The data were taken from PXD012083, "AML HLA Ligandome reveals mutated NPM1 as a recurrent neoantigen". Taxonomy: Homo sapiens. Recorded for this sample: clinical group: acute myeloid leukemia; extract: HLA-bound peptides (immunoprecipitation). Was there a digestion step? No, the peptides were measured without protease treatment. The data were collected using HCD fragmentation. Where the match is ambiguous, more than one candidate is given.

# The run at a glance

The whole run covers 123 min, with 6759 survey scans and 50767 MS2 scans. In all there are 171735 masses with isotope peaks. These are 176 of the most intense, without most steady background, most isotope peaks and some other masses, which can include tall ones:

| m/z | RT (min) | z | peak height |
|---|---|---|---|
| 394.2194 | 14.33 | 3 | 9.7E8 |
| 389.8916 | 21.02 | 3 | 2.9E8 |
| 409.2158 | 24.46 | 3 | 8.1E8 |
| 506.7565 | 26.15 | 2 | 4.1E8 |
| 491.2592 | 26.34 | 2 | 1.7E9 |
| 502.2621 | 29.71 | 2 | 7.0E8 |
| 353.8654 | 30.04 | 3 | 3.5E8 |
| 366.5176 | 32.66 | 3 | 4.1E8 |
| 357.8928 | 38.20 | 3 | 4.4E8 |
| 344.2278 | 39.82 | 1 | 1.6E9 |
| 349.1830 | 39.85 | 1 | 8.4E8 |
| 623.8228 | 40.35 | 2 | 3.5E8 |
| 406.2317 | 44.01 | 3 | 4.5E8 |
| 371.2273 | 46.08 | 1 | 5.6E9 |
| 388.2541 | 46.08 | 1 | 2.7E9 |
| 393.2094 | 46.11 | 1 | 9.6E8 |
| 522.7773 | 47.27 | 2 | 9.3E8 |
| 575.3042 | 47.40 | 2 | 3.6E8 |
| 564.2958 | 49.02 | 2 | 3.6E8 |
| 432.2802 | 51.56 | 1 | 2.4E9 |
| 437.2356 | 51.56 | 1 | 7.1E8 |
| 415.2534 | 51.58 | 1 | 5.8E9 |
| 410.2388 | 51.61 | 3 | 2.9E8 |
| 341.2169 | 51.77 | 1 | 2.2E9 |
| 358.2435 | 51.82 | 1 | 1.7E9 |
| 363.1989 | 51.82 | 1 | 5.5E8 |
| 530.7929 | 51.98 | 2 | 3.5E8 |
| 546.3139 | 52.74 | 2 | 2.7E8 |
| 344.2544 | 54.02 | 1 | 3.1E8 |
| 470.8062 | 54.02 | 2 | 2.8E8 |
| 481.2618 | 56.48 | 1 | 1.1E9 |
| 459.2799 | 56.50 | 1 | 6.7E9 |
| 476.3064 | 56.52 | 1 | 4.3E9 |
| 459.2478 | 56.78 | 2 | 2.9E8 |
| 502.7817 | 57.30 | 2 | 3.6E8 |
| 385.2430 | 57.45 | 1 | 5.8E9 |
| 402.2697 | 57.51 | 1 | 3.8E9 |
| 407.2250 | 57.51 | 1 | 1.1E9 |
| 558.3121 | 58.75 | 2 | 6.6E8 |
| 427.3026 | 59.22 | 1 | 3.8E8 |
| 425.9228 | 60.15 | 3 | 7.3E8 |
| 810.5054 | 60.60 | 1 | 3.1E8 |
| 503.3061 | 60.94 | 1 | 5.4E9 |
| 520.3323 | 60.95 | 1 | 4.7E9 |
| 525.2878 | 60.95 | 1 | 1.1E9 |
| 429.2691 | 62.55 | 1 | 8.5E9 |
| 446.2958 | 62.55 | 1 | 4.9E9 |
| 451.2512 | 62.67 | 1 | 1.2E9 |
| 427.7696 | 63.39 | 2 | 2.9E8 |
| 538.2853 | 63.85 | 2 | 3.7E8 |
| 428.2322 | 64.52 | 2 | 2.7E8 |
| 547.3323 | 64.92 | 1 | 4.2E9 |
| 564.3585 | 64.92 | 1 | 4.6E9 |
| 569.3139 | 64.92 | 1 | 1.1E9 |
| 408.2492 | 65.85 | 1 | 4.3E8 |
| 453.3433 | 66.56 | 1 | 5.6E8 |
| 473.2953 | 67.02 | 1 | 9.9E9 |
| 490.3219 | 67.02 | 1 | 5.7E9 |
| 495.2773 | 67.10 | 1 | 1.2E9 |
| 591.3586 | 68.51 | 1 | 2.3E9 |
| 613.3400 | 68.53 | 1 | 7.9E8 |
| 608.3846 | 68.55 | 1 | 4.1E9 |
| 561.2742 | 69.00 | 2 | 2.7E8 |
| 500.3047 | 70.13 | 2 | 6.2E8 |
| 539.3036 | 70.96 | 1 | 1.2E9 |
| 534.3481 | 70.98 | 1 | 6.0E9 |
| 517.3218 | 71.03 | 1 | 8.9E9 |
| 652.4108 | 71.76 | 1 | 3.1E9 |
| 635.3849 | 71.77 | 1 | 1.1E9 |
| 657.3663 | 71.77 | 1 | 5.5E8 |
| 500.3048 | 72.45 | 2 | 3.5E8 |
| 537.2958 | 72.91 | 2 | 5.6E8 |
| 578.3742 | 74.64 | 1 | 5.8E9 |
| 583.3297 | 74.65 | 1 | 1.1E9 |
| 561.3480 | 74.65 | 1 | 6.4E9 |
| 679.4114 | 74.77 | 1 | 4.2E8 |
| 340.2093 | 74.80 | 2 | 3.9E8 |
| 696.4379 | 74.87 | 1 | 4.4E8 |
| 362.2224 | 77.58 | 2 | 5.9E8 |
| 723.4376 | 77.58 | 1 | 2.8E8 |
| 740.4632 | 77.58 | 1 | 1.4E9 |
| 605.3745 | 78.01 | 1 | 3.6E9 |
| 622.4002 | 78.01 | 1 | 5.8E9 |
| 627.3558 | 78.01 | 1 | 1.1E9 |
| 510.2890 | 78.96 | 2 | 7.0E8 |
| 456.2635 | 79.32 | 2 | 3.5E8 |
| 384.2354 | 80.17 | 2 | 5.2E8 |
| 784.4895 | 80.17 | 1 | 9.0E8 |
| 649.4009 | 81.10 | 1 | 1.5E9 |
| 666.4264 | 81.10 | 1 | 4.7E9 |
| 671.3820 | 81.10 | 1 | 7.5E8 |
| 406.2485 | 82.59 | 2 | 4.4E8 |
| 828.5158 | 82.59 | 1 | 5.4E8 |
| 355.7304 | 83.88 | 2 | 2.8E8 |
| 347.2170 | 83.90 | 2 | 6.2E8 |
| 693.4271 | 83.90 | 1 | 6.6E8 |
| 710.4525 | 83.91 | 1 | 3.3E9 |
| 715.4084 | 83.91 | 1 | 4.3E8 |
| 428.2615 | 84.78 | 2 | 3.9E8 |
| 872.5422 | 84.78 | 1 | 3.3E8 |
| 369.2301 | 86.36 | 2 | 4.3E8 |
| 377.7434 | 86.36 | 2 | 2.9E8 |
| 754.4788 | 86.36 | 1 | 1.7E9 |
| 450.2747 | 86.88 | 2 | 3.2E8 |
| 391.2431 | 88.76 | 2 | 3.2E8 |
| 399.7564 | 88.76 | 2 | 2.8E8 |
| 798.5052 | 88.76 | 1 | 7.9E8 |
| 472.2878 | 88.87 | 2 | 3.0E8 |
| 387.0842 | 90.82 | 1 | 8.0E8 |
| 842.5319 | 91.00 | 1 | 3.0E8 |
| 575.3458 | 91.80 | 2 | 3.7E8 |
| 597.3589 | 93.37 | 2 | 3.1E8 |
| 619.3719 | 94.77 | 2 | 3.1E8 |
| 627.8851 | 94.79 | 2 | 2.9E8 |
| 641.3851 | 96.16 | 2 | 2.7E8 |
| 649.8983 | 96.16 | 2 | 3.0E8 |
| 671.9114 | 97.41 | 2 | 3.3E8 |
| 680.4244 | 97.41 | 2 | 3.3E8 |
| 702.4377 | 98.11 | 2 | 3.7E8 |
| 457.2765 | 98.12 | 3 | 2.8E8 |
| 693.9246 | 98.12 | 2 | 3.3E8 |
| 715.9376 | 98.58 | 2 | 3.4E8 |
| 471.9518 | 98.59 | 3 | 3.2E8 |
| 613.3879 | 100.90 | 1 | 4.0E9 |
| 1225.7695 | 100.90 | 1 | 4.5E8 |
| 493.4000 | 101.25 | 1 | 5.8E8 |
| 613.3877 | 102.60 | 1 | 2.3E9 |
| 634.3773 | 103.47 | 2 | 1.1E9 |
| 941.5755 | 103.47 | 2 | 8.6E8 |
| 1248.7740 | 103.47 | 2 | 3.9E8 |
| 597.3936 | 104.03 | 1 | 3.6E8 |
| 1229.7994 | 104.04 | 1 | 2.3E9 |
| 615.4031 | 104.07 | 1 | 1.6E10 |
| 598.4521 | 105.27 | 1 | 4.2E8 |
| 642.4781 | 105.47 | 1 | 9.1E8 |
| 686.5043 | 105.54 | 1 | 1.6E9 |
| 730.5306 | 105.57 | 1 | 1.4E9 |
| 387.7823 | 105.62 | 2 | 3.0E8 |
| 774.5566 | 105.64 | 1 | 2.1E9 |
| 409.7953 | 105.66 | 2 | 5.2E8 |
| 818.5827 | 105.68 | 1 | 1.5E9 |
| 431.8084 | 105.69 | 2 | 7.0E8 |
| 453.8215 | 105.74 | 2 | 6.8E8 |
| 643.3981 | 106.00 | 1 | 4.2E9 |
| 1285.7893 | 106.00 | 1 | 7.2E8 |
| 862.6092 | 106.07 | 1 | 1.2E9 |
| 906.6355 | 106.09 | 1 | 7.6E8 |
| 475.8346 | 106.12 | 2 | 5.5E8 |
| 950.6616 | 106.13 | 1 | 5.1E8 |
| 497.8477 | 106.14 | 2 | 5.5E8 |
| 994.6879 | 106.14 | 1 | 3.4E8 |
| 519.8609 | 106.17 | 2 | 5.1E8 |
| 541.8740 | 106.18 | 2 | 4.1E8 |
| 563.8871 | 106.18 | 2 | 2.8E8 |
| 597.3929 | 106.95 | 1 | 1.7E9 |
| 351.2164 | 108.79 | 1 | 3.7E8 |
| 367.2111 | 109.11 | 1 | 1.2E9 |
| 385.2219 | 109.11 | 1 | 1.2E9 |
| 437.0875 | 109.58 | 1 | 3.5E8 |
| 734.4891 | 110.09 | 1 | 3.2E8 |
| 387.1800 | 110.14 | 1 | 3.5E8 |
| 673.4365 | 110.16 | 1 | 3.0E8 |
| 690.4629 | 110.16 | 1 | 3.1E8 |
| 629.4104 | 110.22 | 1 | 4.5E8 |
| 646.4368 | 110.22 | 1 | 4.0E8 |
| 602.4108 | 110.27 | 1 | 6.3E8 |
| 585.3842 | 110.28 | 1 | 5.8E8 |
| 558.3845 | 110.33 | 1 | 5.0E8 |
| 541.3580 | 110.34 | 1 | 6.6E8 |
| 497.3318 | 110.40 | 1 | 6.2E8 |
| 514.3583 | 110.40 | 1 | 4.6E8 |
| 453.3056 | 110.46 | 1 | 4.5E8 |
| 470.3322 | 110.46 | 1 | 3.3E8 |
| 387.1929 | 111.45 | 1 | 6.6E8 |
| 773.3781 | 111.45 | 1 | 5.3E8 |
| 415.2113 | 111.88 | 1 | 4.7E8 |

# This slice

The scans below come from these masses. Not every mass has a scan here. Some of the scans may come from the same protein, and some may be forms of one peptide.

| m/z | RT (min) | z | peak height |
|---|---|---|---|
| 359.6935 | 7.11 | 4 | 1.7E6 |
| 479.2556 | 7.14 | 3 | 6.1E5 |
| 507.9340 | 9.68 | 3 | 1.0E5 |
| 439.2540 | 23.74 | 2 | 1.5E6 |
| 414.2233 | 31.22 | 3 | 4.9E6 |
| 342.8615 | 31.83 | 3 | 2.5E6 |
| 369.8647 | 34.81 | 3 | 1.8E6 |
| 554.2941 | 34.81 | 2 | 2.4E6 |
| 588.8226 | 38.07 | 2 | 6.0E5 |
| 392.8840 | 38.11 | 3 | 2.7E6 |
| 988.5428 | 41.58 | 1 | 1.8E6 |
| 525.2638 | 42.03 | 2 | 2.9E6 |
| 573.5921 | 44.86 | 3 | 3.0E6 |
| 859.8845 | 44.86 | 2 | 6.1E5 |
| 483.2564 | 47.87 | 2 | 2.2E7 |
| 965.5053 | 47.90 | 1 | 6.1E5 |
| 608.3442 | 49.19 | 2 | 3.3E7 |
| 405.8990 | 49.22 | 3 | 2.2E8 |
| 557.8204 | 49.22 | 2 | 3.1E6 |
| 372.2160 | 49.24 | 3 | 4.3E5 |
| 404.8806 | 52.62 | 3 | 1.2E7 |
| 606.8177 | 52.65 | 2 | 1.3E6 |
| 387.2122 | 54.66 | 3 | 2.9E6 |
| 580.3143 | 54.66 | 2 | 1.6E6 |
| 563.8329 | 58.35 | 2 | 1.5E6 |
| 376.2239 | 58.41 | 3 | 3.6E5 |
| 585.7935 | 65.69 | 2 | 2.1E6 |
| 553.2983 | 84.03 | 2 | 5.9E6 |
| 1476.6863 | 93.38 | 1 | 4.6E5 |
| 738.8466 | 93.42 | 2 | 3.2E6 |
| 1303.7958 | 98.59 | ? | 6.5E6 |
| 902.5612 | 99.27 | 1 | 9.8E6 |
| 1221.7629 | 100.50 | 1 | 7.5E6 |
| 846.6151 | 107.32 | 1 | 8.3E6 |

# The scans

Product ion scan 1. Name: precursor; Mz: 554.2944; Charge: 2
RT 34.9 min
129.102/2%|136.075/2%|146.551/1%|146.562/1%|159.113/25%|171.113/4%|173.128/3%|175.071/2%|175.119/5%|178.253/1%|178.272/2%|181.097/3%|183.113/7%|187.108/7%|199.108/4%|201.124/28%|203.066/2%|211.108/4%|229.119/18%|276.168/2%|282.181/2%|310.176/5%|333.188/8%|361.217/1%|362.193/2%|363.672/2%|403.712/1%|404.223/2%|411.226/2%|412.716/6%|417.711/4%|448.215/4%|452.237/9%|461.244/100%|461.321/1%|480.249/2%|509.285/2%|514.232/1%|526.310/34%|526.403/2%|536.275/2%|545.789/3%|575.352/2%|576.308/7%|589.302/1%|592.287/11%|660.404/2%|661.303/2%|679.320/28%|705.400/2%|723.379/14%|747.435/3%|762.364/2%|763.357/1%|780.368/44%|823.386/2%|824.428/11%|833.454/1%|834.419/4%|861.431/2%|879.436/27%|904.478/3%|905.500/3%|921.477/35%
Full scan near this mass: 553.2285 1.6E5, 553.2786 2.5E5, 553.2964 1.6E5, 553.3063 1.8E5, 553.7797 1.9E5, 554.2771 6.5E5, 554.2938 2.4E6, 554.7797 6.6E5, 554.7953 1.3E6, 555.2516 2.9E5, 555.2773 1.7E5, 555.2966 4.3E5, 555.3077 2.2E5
Fragment annotation: y1 (175.119), y2 (276.168), y3 (333.188), y4 (448.215), y5 (576.308), y6 (723.379), y6²⁺ (362.193), y7 (824.428), y7²⁺ (412.716), y8 (921.477), y8²⁺ (461.244), b2 (187.108), y7-H2O²⁺ (403.712), y8-H2O²⁺ (452.237), a2 (159.113), internal-PT-CO (171.113), internal-PT-H2O (181.097), internal-PT (199.108), internal-PTFKD (589.302)
Interpretation: SVPTFKDGTR [confident]
Protein: DNA replication factor Cdt1 (CDT1, Q9H211)
Probable co-eluting peptide: EVVTSMGTQR, 2+, precursor 554.28. Ions: b2 (229.119), y3 (404.223), y5 (592.287), y6 (679.320), y7 (780.368), y8 (879.436)

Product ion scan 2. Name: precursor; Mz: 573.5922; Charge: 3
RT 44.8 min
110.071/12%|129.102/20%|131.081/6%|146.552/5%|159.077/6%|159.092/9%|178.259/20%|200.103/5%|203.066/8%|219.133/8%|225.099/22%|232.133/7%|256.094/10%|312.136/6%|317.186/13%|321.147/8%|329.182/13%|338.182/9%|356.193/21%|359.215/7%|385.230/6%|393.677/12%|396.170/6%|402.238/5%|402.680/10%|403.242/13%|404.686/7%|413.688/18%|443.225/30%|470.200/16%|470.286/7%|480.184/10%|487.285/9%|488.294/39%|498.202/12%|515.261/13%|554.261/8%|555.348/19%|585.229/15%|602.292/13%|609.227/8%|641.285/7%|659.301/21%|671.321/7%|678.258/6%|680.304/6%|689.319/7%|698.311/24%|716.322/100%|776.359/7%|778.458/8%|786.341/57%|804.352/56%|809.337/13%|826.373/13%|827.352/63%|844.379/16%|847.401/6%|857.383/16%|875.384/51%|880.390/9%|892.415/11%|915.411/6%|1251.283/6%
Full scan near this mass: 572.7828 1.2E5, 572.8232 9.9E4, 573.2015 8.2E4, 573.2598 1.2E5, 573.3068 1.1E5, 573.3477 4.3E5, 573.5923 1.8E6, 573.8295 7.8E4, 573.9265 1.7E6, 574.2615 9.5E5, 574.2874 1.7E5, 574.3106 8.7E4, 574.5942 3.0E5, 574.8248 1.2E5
Fragment annotation: y2 (219.133), y3 (356.193), y4 (443.225), y6 (659.301), y7 (716.322), y8 (844.379), y9 (915.411), b3 (329.182), b4 (515.261), b5 (602.292), b7 (804.352), b7²⁺ (402.680), b8 (875.384), y3-H2O (338.182), y5-H2O (554.261), y6-H2O (641.285), y6-H2O²⁺ (321.147), y7-H2O (698.311), y8-H2O (826.373), y8-NH3 (827.352), y8-H2O²⁺ (413.688), b7-H2O (786.341), b7-H2O²⁺ (393.677), b8-H2O (857.383), a7 (776.359), internal-SA-CO (131.081), internal-SA (159.077), internal-AQ (200.103), internal-SD (203.066), internal-SH (225.099), immonium H (110.071), immonium W (159.092)
Interpretation: KAEWSDSAQGSESHSL [confident]
Protein: HLA class I histocompatibility antigen, alpha chain E (HLA-E, P13747)

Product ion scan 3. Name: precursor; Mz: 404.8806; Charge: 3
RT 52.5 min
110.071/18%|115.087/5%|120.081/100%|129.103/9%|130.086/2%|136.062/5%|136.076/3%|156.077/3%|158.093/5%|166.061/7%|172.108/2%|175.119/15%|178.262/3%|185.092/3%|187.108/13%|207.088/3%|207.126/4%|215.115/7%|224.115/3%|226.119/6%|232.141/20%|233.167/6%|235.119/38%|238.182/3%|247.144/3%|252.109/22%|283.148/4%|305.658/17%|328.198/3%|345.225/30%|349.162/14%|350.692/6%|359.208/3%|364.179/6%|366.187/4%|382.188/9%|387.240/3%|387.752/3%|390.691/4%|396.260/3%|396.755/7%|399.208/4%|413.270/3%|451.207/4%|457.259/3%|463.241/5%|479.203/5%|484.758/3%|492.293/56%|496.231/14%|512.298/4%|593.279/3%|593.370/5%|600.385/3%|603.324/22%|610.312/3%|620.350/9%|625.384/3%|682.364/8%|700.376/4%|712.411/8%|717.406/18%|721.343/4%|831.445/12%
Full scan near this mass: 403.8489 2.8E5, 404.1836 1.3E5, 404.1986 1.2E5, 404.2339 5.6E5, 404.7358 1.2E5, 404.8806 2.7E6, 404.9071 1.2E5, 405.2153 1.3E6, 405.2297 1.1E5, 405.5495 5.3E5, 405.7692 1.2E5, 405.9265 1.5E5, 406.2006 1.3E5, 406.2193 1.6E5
Fragment annotation: y1 (175.119), y2 (232.141), y3 (345.225), y4 (492.293), y5 (620.350), y6 (717.406), y6²⁺ (359.208), y7 (831.445), y8²⁺ (484.758), b3 (382.188), b4 (496.231), b5 (593.279), b6 (721.343), y1-NH3 (158.093), y2-NH3 (215.115), y3-NH3 (328.198), y5-NH3 (603.324), y6-NH3 (700.376), y6-NH3²⁺ (350.692), b3-H2O (364.179), b4-NH3 (479.203), parent-NH3³⁺ (399.208), internal-PH-CO (207.126), internal-HN-CO (224.115), internal-PQ (226.119), internal-PH (235.119), internal-HN (252.109), internal-PHN (349.162), immonium H (110.071), immonium F (120.081)
Interpretation: FPHNPQFIGR [confident]
Protein: Ribosome production factor 1 (RPF1, Q9H9Y2)

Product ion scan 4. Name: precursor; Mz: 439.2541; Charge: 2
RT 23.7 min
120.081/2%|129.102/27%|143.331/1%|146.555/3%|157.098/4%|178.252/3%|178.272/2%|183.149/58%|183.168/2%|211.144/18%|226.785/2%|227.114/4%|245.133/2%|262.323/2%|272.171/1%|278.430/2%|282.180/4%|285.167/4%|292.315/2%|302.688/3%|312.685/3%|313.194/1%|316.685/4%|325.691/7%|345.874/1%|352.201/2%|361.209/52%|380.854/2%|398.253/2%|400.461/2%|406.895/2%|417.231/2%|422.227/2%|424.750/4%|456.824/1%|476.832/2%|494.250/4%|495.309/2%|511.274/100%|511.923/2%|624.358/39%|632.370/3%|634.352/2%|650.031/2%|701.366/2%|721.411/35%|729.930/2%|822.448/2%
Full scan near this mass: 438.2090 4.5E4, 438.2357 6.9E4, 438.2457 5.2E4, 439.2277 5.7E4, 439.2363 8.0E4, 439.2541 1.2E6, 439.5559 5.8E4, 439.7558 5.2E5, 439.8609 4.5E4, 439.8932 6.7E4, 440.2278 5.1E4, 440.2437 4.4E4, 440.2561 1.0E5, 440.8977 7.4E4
Fragment annotation: y2 (227.114), y5 (511.274), y6 (624.358), y6²⁺ (312.685), y7 (721.411), y7²⁺ (361.209), b2 (157.098), y4-H2O (422.227), y5-NH3 (494.250), a2 (129.102), internal-PI-CO (183.149), internal-PI (211.144), internal-PIA (282.180), internal-AGR (285.167), internal-IAGR (398.253)
Interpretation: GVPIAGRHA [confident]
Protein: C-1-tetrahydrofolate synthase, cytoplasmic (MTHFD1, P11586)

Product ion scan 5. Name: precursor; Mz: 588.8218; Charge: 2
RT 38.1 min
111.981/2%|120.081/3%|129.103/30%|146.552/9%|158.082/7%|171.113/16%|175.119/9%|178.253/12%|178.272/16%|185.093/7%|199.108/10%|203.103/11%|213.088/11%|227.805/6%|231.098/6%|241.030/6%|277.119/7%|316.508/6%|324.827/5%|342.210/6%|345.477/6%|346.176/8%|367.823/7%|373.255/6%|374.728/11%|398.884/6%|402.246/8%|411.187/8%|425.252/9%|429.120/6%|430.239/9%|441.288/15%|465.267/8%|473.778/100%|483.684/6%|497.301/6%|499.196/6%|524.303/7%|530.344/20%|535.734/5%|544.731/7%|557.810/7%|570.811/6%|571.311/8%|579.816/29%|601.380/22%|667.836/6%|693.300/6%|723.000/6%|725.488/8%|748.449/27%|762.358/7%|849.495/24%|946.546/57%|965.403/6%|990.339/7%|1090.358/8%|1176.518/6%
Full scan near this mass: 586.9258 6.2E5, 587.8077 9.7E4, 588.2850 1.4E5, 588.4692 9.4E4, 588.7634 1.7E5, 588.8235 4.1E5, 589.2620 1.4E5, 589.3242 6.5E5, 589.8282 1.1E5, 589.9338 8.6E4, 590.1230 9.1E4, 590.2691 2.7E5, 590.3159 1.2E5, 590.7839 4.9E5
Fragment annotation: y1 (175.119), y3 (402.246), y4 (530.344), y5 (601.380), y6 (748.449), y6²⁺ (374.728), y7 (849.495), y7²⁺ (425.252), y8 (946.546), y8²⁺ (473.778), y9²⁺ (524.303), b2 (231.098), y8-NH3²⁺ (465.267), b2-H2O (213.088), b4-H2O (411.187), a2 (203.103), parent-H2O²⁺ (579.816), internal-TP-CO (171.113), internal-TP (199.108), internal-PTF (346.176), immonium F (120.081)
Interpretation: ETPTFAKVQR [confident]
Protein: DNA replication factor Cdt1 (CDT1, Q9H211)

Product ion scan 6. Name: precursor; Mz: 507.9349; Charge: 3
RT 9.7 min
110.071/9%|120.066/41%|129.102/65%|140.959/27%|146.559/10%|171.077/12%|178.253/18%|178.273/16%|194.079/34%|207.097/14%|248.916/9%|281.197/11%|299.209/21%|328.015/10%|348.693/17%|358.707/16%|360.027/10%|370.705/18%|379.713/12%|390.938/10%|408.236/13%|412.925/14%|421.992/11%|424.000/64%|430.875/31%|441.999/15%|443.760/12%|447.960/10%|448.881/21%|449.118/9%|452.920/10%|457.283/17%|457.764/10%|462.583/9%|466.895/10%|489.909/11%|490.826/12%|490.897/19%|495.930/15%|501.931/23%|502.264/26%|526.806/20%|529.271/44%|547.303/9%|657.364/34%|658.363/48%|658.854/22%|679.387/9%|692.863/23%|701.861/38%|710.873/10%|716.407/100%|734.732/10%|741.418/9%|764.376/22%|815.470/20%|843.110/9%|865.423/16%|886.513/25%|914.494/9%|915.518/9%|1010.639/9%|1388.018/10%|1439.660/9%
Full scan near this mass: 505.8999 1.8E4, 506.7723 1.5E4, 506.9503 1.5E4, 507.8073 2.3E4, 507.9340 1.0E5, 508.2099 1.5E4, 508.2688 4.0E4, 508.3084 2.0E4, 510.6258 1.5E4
Fragment annotation: y1 (120.066), y2 (207.097), y8 (764.376), y9 (865.423), b5 (529.271), b6 (657.364), b7²⁺ (379.713), b9 (914.494), b9²⁺ (457.764), b13²⁺ (658.363), b14²⁺ (701.861), b7-H2O²⁺ (370.705), b14-H2O²⁺ (692.863), a9 (886.513), parent-H2O³⁺ (501.931), parent-NH3³⁺ (502.264)
Interpretation: RVGTDKTGVKSEGST [probable]
Protein: Docking protein 1 (DOK1, Q99704)

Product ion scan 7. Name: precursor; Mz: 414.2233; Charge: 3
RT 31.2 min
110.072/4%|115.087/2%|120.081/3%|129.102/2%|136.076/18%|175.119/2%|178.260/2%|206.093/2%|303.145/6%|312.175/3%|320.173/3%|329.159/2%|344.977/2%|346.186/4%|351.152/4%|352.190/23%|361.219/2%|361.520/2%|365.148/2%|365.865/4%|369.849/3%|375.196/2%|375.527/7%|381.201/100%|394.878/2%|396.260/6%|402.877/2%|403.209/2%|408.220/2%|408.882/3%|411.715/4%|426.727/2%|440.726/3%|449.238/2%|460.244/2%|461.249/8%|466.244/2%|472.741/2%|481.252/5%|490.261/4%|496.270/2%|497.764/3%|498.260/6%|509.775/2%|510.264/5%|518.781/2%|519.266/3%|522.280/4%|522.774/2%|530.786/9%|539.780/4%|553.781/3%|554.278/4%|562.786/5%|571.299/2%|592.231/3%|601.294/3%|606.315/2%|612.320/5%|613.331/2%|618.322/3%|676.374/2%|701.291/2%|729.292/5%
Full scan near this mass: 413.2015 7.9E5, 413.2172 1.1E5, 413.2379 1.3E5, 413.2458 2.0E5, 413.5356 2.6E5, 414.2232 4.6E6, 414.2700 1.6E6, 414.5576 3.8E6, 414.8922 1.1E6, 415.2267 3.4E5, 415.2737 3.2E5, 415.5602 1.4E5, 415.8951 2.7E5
Fragment annotation: y3 (361.219), y4 (490.261), y5 (618.322), y7²⁺ (461.249), b2 (320.173), b4²⁺ (312.175), b6²⁺ (440.726), b7²⁺ (518.781), y5-NH3 (601.294), y8-NH3²⁺ (530.786), b2-NH3 (303.145), b4-NH3 (606.315), b7-H2O²⁺ (509.775), b7-NH3²⁺ (510.264), b8-NH3²⁺ (553.781), parent-H2O³⁺ (408.220), immonium F (120.081), immonium Y (136.076), b8-NH3²⁺ M+1 (554.278)
Interpretation: YRFRQERSV [confident]
Protein: DNA replication factor Cdt1 (CDT1, Q9H211)

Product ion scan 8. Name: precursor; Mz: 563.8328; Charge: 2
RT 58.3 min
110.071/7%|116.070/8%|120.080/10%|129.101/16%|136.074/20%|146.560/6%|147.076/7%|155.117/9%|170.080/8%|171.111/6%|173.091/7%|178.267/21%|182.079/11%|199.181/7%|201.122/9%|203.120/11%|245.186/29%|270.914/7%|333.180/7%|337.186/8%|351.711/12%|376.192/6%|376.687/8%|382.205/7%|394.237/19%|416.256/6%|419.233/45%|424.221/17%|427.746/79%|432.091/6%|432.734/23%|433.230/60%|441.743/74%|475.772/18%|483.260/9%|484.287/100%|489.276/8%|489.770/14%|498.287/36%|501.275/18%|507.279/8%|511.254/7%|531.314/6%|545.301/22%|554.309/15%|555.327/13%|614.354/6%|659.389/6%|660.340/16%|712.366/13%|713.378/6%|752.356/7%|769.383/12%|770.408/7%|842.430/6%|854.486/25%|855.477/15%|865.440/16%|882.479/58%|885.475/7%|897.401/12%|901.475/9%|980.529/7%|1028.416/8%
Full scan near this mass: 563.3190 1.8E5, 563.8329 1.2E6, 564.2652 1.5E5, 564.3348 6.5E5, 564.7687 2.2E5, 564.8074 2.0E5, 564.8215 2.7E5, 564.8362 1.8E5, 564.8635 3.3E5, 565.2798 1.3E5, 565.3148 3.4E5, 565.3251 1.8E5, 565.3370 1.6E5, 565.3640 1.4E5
Fragment annotation: y2 (245.186), b4 (501.275), b6 (712.366), b7 (769.383), b8 (882.479), b8²⁺ (441.743), b9²⁺ (498.287), b4-H2O (483.260), b7-NH3 (752.356), b7-H2O²⁺ (376.192), b7-NH3²⁺ (376.687), b8-NH3 (865.440), b8-H2O²⁺ (432.734), b8-NH3²⁺ (433.230), b9-H2O²⁺ (489.276), b9-NH3²⁺ (489.770), a8 (854.486), parent-NH3²⁺ (555.327), internal-PNGL (382.205)
Interpretation: DRKTPNGLIL [probable]
Protein: Ribosome production factor 1 (RPF1, Q9H9Y2)

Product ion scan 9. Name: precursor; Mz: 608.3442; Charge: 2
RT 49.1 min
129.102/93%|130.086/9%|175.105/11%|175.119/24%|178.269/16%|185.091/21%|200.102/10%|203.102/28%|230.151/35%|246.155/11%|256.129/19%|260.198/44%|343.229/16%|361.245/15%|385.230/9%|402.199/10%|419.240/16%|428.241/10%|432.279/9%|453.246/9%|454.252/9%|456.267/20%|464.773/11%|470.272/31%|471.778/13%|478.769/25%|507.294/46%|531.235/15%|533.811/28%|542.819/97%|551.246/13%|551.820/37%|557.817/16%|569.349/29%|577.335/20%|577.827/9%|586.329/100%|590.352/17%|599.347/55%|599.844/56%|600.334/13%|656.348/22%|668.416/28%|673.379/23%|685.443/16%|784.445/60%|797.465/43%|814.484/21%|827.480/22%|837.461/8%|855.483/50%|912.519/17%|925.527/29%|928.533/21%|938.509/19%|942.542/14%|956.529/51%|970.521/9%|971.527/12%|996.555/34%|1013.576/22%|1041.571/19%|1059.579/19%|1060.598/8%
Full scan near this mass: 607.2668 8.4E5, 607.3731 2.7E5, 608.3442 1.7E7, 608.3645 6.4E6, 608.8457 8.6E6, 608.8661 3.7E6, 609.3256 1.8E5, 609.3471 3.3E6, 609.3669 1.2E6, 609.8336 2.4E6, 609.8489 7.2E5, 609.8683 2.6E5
Fragment annotation: y1 (175.119), y2 (246.155), y6 (685.443), y6²⁺ (343.229), y7 (814.484), y8 (942.542), y8²⁺ (471.778), y9 (1013.576), y9²⁺ (507.294), y10²⁺ (557.817), b2 (203.102), b4 (402.199), b5 (531.235), b9 (970.521), b10 (1041.571), y3-NH3 (385.230), y4-NH3 (456.267), y5-NH3 (569.349), y6-NH3 (668.416), y7-NH3 (797.465), y8-NH3 (925.527), y9-NH3 (996.555), b2-H2O (185.091), b3-H2O (256.129), a2 (175.105), parent-H2O²⁺ (599.347), parent-H2O²⁺ M+1 (599.844)
Interpretation: TTAQEVLARAR [confident]
Protein: DNA replication factor Cdt1 (CDT1, Q9H211)

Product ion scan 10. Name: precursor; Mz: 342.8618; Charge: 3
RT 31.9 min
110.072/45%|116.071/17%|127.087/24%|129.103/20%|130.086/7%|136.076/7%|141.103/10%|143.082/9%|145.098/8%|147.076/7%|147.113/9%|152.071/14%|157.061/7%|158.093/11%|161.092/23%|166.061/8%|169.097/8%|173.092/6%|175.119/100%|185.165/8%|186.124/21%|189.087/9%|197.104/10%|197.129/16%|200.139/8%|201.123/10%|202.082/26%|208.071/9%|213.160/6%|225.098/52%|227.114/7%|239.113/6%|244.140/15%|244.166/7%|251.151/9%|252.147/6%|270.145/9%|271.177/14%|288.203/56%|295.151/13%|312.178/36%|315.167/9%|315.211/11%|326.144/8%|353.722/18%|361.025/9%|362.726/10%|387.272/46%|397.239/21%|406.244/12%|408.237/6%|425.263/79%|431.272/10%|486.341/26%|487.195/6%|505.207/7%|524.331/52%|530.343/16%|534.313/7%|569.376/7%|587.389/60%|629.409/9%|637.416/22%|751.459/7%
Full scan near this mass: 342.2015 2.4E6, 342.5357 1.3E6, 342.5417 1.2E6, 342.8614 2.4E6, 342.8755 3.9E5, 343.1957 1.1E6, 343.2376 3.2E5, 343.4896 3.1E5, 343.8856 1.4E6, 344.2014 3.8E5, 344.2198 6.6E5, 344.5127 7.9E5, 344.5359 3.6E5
Fragment annotation: y1 (175.119), y2 (312.178), y3 (425.263), y4 (524.331), y5 (637.416), y6 (751.459), b2 (189.087), y1-NH3 (158.093), y2-NH3 (295.151), y3-NH3 (408.237), a2 (161.092), internal-SNL (315.167), immonium H (110.072)
Interpretation: TSSNLVIHR [likely] / QSSSLVIHR [unlikely]
Protein: Zinc finger protein 692 (ZNF692, Q9BU19), if the peptide is right

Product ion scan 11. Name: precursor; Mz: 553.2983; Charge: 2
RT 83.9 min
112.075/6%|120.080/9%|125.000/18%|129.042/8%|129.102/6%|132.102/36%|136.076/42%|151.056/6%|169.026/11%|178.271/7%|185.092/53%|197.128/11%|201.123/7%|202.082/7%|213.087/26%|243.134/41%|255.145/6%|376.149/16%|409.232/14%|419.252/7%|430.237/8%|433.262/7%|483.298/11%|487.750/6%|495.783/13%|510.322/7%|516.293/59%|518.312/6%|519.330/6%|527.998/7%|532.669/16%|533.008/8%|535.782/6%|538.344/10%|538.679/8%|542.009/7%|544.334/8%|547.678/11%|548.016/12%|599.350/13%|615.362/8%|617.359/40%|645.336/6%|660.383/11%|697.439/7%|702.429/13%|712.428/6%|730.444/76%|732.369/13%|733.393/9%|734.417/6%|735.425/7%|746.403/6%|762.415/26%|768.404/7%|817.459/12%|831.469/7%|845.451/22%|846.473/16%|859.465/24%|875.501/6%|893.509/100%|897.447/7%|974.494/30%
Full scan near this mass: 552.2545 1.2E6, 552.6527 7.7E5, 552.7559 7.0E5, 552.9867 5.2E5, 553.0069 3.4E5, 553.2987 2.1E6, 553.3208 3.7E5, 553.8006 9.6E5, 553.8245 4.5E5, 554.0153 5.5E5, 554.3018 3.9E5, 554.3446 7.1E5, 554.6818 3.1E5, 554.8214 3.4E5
Fragment annotation: y1 (132.102), y5 (617.359), y6 (730.444), y7 (893.509), y8²⁺ (495.783), b2 (213.087), b3 (376.149), b5 (645.336), b6 (732.369), b7 (845.451), b8 (974.494), b8²⁺ (487.750), y2-H2O (243.134), y5-H2O (599.350), y6-H2O (712.428), y7-H2O (875.501), a2 (185.092), a7 (817.459), internal-SL (201.123), immonium Y (136.076)
Interpretation: DPYLRSLEL [confident]
Protein: Anaphase-promoting complex subunit 2 (ANAPC2, Q9UJX6)

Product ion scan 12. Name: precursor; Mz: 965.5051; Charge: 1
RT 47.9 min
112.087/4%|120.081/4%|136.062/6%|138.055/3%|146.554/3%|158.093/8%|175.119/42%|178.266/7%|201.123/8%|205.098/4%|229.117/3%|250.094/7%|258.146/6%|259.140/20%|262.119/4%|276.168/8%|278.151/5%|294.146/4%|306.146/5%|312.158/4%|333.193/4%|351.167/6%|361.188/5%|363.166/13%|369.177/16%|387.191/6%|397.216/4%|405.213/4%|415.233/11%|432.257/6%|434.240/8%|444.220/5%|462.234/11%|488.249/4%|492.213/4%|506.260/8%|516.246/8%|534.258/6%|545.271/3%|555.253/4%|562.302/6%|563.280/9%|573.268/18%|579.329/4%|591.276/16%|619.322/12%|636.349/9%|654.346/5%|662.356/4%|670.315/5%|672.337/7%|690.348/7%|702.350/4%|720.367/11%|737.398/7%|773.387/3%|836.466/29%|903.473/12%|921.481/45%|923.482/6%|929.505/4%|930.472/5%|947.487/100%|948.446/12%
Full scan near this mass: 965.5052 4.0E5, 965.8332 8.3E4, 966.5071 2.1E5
Fragment annotation: y1 (175.119), y3 (432.257), y4 (579.329), y6 (737.398), y7 (836.466), b2 (229.117), b4 (387.191), b5 (534.258), b6 (662.356), y4-NH3 (562.302), y6-NH3 (720.367), b4-H2O (369.177), b5-H2O (516.246), b7-H2O (773.387), a2 (201.123), a3 (258.146), a5 (506.260), parent-H2O (947.487), internal-GTF (306.146), internal-FKE (405.213), internal-GTFK (434.240), immonium R-NH3 (112.087), immonium F (120.081)
Interpretation: EVGTFKER [probable] / EVTGFKER [unlikely]
Protein: Myelin protein P0 (MPZ, P25189)

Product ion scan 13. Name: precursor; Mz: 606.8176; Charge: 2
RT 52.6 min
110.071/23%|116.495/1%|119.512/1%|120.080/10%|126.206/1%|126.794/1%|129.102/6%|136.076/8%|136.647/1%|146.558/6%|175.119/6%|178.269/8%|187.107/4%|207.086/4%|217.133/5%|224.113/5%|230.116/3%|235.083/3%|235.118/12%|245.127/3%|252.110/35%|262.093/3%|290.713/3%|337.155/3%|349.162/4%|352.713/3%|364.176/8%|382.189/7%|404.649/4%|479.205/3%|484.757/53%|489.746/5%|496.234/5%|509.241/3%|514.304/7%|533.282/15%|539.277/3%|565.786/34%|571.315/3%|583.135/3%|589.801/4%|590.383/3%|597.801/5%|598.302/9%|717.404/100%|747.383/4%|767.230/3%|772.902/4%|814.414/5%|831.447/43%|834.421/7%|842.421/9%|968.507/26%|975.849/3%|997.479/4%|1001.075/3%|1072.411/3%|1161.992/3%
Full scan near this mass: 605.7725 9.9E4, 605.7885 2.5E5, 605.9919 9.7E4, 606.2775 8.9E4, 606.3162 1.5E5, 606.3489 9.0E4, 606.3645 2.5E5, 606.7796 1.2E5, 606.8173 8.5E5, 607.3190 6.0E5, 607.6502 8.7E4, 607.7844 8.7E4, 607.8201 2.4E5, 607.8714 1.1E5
The same neutral mass as scan 3, in a different charge state and at about the same time. Shared peaks include that scan's b3, b4, y1, y6, y7 and y8²⁺.
Fragment annotation: y1 (175.119), y6 (717.404), y7 (831.447), y8 (968.507), y8²⁺ (484.757), y9²⁺ (533.282), b2 (245.127), b3 (382.189), b4 (496.234), y7-NH3 (814.414), b3-H2O (364.176), b4-NH3 (479.205), a2 (217.133), parent-NH3²⁺ (598.302), internal-HN-CO (224.113), internal-PH (235.118), internal-HN (252.110), internal-PHN (349.162), immonium H (110.071), immonium F (120.080)
Interpretation: FPHNPQFIGR [confident]
Protein: Ribosome production factor 1 (RPF1, Q9H9Y2)

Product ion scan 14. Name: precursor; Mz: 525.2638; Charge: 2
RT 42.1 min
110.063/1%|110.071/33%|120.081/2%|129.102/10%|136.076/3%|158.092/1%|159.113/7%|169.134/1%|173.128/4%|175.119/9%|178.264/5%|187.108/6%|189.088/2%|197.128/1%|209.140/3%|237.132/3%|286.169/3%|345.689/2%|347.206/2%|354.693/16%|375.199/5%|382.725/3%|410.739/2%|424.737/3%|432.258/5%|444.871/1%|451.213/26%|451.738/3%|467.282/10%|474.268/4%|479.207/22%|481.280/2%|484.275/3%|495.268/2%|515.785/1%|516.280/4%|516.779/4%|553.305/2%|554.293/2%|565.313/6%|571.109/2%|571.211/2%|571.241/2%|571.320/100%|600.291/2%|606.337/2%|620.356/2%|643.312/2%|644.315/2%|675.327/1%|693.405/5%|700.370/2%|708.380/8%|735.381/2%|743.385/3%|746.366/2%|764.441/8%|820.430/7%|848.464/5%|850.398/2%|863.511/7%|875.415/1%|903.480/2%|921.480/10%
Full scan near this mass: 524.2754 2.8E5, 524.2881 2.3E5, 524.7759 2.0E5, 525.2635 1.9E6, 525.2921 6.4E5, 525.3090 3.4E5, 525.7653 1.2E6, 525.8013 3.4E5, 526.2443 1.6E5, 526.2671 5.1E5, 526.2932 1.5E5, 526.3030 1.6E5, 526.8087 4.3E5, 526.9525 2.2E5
Fragment annotation: y1 (175.119), y3 (375.199), y4 (474.268), y5 (571.320), y6 (708.380), y6²⁺ (354.693), b4 (479.207), b6 (675.327), b7 (746.366), b8 (875.415), y1-NH3 (158.092), y5-H2O (553.305), y5-NH3 (554.293), y6-H2O²⁺ (345.689), a4 (451.213), internal-PV-CO (169.134), internal-PV (197.128), immonium H (110.071)
Interpretation: (-17.03)-QMVHPVAER [confident]
Protein: RNA polymerase I-specific transcription initiation factor RRN3 (RRN3, Q9NYV6)

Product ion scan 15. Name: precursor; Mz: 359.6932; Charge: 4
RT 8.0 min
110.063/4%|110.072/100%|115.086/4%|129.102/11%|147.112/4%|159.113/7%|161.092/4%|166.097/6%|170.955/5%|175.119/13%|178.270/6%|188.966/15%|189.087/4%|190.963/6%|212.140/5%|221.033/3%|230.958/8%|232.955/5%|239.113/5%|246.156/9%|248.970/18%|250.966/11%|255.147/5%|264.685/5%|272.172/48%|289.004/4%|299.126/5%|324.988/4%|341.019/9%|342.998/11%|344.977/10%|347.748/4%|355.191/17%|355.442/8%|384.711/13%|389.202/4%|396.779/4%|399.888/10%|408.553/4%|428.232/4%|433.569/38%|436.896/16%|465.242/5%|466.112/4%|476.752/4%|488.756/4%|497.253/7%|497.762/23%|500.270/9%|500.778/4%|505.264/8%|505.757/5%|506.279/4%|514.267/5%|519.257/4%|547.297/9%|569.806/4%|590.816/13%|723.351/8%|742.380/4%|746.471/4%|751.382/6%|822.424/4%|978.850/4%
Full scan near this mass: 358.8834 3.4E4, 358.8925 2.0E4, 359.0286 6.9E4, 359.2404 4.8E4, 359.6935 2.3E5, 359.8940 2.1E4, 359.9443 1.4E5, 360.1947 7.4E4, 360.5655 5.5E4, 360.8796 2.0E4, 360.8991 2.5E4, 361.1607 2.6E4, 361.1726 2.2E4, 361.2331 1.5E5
Fragment annotation: y1 (175.119), y2 (272.172), y7²⁺ (384.711), y9²⁺ (506.279), y11³⁺ (399.888), y12³⁺ (433.569), b2 (239.113), b8 (822.424), y2-NH3 (255.147), y7-NH3 (751.382), y9-NH3²⁺ (497.762), y10-NH3²⁺ (547.297), y11-NH3²⁺ (590.816), parent-H2O⁴⁺ (355.191), parent-NH3⁴⁺ (355.442), internal-TS-CO (161.092), internal-TS (189.087), immonium H (110.072)
Interpretation: HTSVSRPGRGEPR [confident]
Protein: HLA class I histocompatibility antigen, alpha chain E (HLA-E, P13747)

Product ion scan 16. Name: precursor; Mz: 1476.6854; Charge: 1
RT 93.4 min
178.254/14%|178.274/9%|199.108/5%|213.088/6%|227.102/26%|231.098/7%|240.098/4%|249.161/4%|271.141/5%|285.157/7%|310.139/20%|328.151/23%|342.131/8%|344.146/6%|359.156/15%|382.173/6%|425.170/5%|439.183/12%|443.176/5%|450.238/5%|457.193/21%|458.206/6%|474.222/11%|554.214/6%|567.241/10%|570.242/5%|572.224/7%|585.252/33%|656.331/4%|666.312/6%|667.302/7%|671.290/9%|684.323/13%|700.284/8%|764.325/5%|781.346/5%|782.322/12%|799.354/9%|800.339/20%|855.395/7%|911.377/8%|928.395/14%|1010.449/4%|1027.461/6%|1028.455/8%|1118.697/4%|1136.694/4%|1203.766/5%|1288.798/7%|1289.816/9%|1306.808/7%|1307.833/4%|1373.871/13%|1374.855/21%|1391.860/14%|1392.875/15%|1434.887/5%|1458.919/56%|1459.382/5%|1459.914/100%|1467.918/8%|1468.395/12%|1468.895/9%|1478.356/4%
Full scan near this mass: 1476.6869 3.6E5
Fragment annotation: y4 (450.238), b3 (344.146), b5 (570.242), b6 (671.290), b7 (800.339), b8 (928.395), b9 (1027.461), b7-H2O (782.322)
Interpretation: DLDPETEQVNGLF [probable]
Protein: C-1-tetrahydrofolate synthase, cytoplasmic (MTHFD1, P11586)

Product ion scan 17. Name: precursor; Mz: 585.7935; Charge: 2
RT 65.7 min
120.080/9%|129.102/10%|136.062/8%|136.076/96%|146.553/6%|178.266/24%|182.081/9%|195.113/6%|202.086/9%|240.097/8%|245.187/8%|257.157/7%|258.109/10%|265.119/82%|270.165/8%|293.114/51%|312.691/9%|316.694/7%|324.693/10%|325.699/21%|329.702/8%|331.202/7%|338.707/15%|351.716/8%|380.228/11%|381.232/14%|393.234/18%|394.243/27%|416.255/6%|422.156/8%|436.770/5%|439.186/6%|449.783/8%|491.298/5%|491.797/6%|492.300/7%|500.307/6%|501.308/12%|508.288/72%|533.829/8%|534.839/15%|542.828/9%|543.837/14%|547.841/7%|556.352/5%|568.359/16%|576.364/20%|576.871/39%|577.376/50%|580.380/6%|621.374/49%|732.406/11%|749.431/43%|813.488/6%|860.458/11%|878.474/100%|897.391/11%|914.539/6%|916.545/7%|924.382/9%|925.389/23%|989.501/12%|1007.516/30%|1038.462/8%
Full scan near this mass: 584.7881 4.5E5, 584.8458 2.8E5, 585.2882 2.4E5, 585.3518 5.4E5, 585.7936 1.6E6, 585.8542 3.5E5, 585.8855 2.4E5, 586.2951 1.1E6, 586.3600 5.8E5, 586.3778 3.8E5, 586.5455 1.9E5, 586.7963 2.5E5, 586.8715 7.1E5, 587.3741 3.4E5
Fragment annotation: y1 (182.081), y4 (508.288), y5 (621.374), y6 (749.431), y7 (878.474), y8 (1007.516), b2 (293.114), b3 (422.156), b8 (989.501), y6-NH3 (732.406), y7-H2O (860.458), a2 (265.119), internal-EQ-H2O (240.097), internal-EQ (258.109), immonium Y (136.076)
Interpretation: YEEQLGRLY [confident]
Protein: Spermine synthase (SMS, P52788)

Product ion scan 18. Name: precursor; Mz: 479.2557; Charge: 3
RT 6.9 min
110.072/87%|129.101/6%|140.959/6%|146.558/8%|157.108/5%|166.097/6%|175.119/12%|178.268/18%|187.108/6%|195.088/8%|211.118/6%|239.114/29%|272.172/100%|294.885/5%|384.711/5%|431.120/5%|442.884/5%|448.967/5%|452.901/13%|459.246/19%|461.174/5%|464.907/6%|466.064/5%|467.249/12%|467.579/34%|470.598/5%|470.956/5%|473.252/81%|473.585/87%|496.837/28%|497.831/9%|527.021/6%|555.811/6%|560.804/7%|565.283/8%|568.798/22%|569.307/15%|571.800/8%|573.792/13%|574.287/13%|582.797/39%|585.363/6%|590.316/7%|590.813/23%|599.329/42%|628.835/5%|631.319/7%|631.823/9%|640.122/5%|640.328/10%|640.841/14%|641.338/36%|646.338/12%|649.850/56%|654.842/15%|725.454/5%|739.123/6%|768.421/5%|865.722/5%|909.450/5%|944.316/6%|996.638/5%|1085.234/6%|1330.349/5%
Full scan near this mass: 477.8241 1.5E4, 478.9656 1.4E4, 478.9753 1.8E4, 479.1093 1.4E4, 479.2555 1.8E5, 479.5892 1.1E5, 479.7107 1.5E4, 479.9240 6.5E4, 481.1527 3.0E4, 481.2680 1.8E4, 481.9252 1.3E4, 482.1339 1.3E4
Same neutral mass as scan 15, at another charge. Recurring here: that scan's b2, y1, y2 and y7²⁺.
Fragment annotation: y1 (175.119), y2 (272.172), y7 (768.421), y7²⁺ (384.711), y10²⁺ (555.811), y11²⁺ (599.329), y12²⁺ (649.850), b2 (239.114), b11²⁺ (582.797), b12²⁺ (631.319), y1-H2O (157.108), y11-H2O²⁺ (590.316), y11-NH3²⁺ (590.813), y12-H2O²⁺ (640.841), y12-NH3²⁺ (641.338), b11-H2O²⁺ (573.792), b11-NH3²⁺ (574.287), a2 (211.118), parent-H2O³⁺ (473.252), parent-NH3³⁺ (473.585), internal-SV (187.108), immonium H (110.072), b12²⁺ M+1 (631.823)
Interpretation: HTSVSRPGRGEPR [confident]
Protein: HLA class I histocompatibility antigen, alpha chain E (HLA-E, P13747)

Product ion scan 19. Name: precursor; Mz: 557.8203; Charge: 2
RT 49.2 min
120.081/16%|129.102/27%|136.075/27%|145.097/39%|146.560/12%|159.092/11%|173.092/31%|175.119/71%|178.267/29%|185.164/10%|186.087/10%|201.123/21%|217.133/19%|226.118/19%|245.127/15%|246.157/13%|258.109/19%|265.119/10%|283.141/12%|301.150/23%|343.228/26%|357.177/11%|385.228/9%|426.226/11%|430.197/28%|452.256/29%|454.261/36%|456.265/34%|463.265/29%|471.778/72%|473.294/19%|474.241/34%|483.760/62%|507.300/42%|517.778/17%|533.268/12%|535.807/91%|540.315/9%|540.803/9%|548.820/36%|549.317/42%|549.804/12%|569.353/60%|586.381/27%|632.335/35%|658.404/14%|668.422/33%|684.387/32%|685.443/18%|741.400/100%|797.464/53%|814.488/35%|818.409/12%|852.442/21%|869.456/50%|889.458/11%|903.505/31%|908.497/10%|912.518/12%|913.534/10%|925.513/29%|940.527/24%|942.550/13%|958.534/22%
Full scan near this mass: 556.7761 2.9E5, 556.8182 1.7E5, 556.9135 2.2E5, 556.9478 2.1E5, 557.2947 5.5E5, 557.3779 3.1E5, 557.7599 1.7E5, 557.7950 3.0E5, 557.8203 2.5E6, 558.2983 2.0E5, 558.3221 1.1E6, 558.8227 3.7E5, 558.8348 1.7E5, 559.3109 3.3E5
Compared with scan 9, the neutral mass is about 101.05 Da lighter. Shared peaks include scan 9's y1, y2, y6, y6²⁺, y7, y8, y8²⁺ and y9²⁺. Shifted by that mass: scan 9's b4 to 301.150 (b3 here), b5 to 430.197 (b4 here), b10 to 940.527 (b9 here).
Fragment annotation: y1 (175.119), y2 (246.157), y4 (473.294), y5 (586.381), y6 (685.443), y6²⁺ (343.228), y7 (814.488), y8 (942.550), y8²⁺ (471.778), y9²⁺ (507.300), b2 (173.092), b3 (301.150), b4 (430.197), b9 (940.527), y3-NH3 (385.228), y4-NH3 (456.265), y5-NH3 (569.353), y6-NH3 (668.422), y7-NH3 (797.464), y8-NH3 (925.513), y8-NH3²⁺ (463.265), b3-H2O (283.141), a2 (145.097), parent-H2O²⁺ (548.820), parent-NH3²⁺ (549.317), internal-QE (258.109), internal-QEV (357.177)
Interpretation: TAQEVLARAR [confident]
Protein: DNA replication factor Cdt1 (CDT1, Q9H211)

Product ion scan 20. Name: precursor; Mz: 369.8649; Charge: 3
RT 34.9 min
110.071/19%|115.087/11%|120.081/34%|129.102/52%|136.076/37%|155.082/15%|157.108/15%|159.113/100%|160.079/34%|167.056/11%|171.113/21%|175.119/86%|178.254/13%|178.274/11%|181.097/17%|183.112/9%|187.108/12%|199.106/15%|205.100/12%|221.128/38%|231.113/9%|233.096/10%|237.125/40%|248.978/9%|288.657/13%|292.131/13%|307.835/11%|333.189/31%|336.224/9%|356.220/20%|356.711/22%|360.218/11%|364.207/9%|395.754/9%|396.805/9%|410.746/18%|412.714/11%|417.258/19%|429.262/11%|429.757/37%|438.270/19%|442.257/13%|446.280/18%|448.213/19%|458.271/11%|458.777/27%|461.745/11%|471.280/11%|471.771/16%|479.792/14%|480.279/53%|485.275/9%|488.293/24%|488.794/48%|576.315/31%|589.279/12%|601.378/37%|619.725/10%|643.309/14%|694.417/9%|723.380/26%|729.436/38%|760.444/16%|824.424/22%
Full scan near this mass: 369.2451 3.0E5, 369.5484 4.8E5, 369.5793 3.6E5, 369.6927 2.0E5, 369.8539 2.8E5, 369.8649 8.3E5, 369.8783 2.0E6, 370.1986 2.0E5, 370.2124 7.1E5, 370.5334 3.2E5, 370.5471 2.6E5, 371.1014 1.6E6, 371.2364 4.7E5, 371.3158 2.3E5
The same neutral mass as scan 1, in a different charge state and at about the same time. Recurring here: scan 1's b2, y1, y3, y4, y5, y6, y7 and y7²⁺.
Fragment annotation: y1 (175.119), y3 (333.189), y4 (448.213), y5 (576.315), y5²⁺ (288.657), y6 (723.380), y7 (824.424), y7²⁺ (412.714), b2 (187.108), y1-H2O (157.108), a2 (159.113), immonium F (120.081)
Interpretation: SVPTFKDGTR [confident]
Protein: DNA replication factor Cdt1 (CDT1, Q9H211)

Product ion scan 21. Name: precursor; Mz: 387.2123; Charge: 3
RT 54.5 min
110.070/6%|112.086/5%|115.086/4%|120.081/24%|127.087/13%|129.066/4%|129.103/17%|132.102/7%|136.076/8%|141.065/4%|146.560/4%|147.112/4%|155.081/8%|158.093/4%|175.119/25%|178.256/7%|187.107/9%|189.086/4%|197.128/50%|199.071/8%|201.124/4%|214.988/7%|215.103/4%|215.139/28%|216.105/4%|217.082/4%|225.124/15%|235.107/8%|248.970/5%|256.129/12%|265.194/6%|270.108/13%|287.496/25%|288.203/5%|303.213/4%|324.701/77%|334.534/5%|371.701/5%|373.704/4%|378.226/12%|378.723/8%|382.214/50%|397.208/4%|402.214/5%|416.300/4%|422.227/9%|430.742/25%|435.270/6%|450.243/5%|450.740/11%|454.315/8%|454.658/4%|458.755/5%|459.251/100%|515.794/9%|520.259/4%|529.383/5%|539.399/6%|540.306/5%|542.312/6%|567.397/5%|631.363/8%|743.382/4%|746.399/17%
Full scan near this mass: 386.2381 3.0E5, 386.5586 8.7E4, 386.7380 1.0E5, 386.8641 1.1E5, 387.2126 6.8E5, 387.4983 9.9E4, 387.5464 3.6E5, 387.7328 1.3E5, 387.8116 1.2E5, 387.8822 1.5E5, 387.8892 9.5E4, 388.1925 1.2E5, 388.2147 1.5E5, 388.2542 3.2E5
Fragment annotation: y1 (175.119), y2 (288.203), y3 (435.270), y5²⁺ (324.701), y6²⁺ (382.214), y7²⁺ (430.742), y7³⁺ (287.496), y8²⁺ (459.251), y9²⁺ (515.794), b4 (397.208), y1-NH3 (158.093), y5-NH3 (631.363), y6-NH3 (746.399), y6-NH3²⁺ (373.704), y7-NH3²⁺ (422.227), y8-H2O²⁺ (450.243), y8-NH3²⁺ (450.740), b2-H2O (225.124), a2 (215.139), internal-GP-CO (127.087), internal-GP (155.081), internal-GPD (270.108), immonium R-NH3 (112.086), immonium F (120.081)
Interpretation: ELGPDGRFLR [confident]
Protein: HLA class I histocompatibility antigen, alpha chain E (HLA-E, P13747)

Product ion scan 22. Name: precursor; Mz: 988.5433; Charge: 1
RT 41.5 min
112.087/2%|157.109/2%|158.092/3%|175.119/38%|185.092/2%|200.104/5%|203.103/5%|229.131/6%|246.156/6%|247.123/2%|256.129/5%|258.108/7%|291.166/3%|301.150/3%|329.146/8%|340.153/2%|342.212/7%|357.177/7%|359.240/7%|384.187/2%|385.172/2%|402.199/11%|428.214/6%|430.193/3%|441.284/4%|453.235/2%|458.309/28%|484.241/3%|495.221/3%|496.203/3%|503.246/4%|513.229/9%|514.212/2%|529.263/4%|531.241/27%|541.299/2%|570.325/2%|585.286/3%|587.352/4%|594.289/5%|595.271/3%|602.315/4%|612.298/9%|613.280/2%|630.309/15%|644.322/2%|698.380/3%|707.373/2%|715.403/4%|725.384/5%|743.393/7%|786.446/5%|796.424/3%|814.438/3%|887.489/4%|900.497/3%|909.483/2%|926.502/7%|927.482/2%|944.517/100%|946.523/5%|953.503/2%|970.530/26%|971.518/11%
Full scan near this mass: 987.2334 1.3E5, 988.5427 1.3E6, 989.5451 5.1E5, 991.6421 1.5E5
Compared with scan 9, this peptide measures about 227.14 Da lighter. Recurring here: scan 9's b2, b4, b5, y1 and y2. Moved by the same mass: that scan's b9 to 743.393 (b7 here), b10 to 814.438 (b8 here), y6 to 458.309 (y4 here), y7 to 587.352 (y5 here), y8 to 715.403 (y6 here).
Fragment annotation: y1 (175.119), y2 (246.156), y3 (359.240), y4 (458.309), y5 (587.352), y6 (715.403), y7 (786.446), y8 (887.489), b2 (203.103), b4 (402.199), b5 (531.241), b6 (630.309), b7 (743.393), b8 (814.438), y1-H2O (157.109), y4-NH3 (441.284), y5-NH3 (570.325), y6-NH3 (698.380), b4-H2O (384.187), b4-NH3 (385.172), b5-H2O (513.229), b5-NH3 (514.212), b6-H2O (612.298), b6-NH3 (613.280), b7-H2O (725.384), b8-H2O (796.424), a5 (503.246), a6 (602.315), parent-H2O (970.530), parent-NH3 (971.518), internal-AQ (200.104), internal-QE (258.108), internal-TAQ (301.150), internal-AQE (329.146), internal-QEV (357.177), internal-AQEV (428.214), internal-TAQE (430.193), immonium R-NH3 (112.087)
Interpretation: TTAQEVLAR [confident]
Protein: DNA replication factor Cdt1 (CDT1, Q9H211)

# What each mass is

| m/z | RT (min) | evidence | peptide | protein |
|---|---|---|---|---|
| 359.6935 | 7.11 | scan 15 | HTSVSRPGRGEPR | HLA-E |
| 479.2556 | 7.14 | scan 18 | HTSVSRPGRGEPR | HLA-E |
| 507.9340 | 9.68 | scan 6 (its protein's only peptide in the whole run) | RVGTDKTGVKSEGST | DOK1 (rests on one peptide) |
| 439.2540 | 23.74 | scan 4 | GVPIAGRHA | MTHFD1 |
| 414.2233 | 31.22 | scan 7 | YRFRQERSV | CDT1 |
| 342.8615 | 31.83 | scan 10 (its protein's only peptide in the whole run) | TSSNLVIHR (uncertain) | ZNF692, if the peptide is right (rests on one peptide) |
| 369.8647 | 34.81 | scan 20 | SVPTFKDGTR | CDT1 |
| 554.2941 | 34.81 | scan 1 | SVPTFKDGTR | CDT1 |
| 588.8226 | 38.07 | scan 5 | ETPTFAKVQR | CDT1 |
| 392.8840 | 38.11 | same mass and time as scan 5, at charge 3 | ETPTFAKVQR | CDT1 |
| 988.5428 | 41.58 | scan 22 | TTAQEVLAR | CDT1 |
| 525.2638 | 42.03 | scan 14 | (-17.03)-QMVHPVAER | RRN3 |
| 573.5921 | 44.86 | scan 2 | KAEWSDSAQGSESHSL | HLA-E |
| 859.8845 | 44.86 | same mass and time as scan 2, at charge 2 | KAEWSDSAQGSESHSL | HLA-E |
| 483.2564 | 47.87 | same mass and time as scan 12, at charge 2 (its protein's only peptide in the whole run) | EVGTFKER | MPZ (rests on one peptide) |
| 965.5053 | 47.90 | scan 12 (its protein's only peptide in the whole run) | EVGTFKER | MPZ (rests on one peptide) |
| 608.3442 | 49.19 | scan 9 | TTAQEVLARAR | CDT1 |
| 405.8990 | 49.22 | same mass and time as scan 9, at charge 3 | TTAQEVLARAR | CDT1 |
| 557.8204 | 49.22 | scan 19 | TAQEVLARAR | CDT1 |
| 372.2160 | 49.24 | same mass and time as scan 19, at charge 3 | TAQEVLARAR | CDT1 |
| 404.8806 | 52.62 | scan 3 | FPHNPQFIGR | RPF1 |
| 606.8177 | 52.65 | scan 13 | FPHNPQFIGR | RPF1 |
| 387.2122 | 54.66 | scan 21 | ELGPDGRFLR | HLA-E |
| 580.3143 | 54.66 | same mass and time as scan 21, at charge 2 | ELGPDGRFLR | HLA-E |
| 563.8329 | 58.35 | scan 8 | DRKTPNGLIL | RPF1 |
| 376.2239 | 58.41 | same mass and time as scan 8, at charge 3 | DRKTPNGLIL | RPF1 |
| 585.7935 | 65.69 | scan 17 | YEEQLGRLY | SMS |
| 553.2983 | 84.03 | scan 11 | DPYLRSLEL | ANAPC2 |
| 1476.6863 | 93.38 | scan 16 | DLDPETEQVNGLF | MTHFD1 |
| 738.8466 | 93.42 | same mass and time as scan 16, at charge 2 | DLDPETEQVNGLF | MTHFD1 |
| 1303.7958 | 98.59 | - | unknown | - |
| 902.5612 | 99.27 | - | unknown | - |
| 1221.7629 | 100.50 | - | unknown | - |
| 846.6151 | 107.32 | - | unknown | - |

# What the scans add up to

- Scans 1, 5, 7, 9, 19, 20 and 22: 6 peptides of DNA replication factor Cdt1 (CDT1, Q9H211). These scans cover residues 212-221, 247-263 and 358-368 of its 546 residues.
- Scans 2, 15, 18 and 21: 3 peptides of HLA class I histocompatibility antigen, alpha chain E (HLA-E, P13747). These scans cover residues 30-42, 123-132 and 343-358 of its 358 residues.
- Scans 3, 8 and 13: 2 peptides of Ribosome production factor 1 (RPF1, Q9H9Y2). These scans cover residues 201-210 and 267-276 of its 349 residues.
- Scans 4 and 16: 2 peptides of C-1-tetrahydrofolate synthase, cytoplasmic (MTHFD1, P11586). These scans cover residues 160-168 and 923-935 of its 935 residues.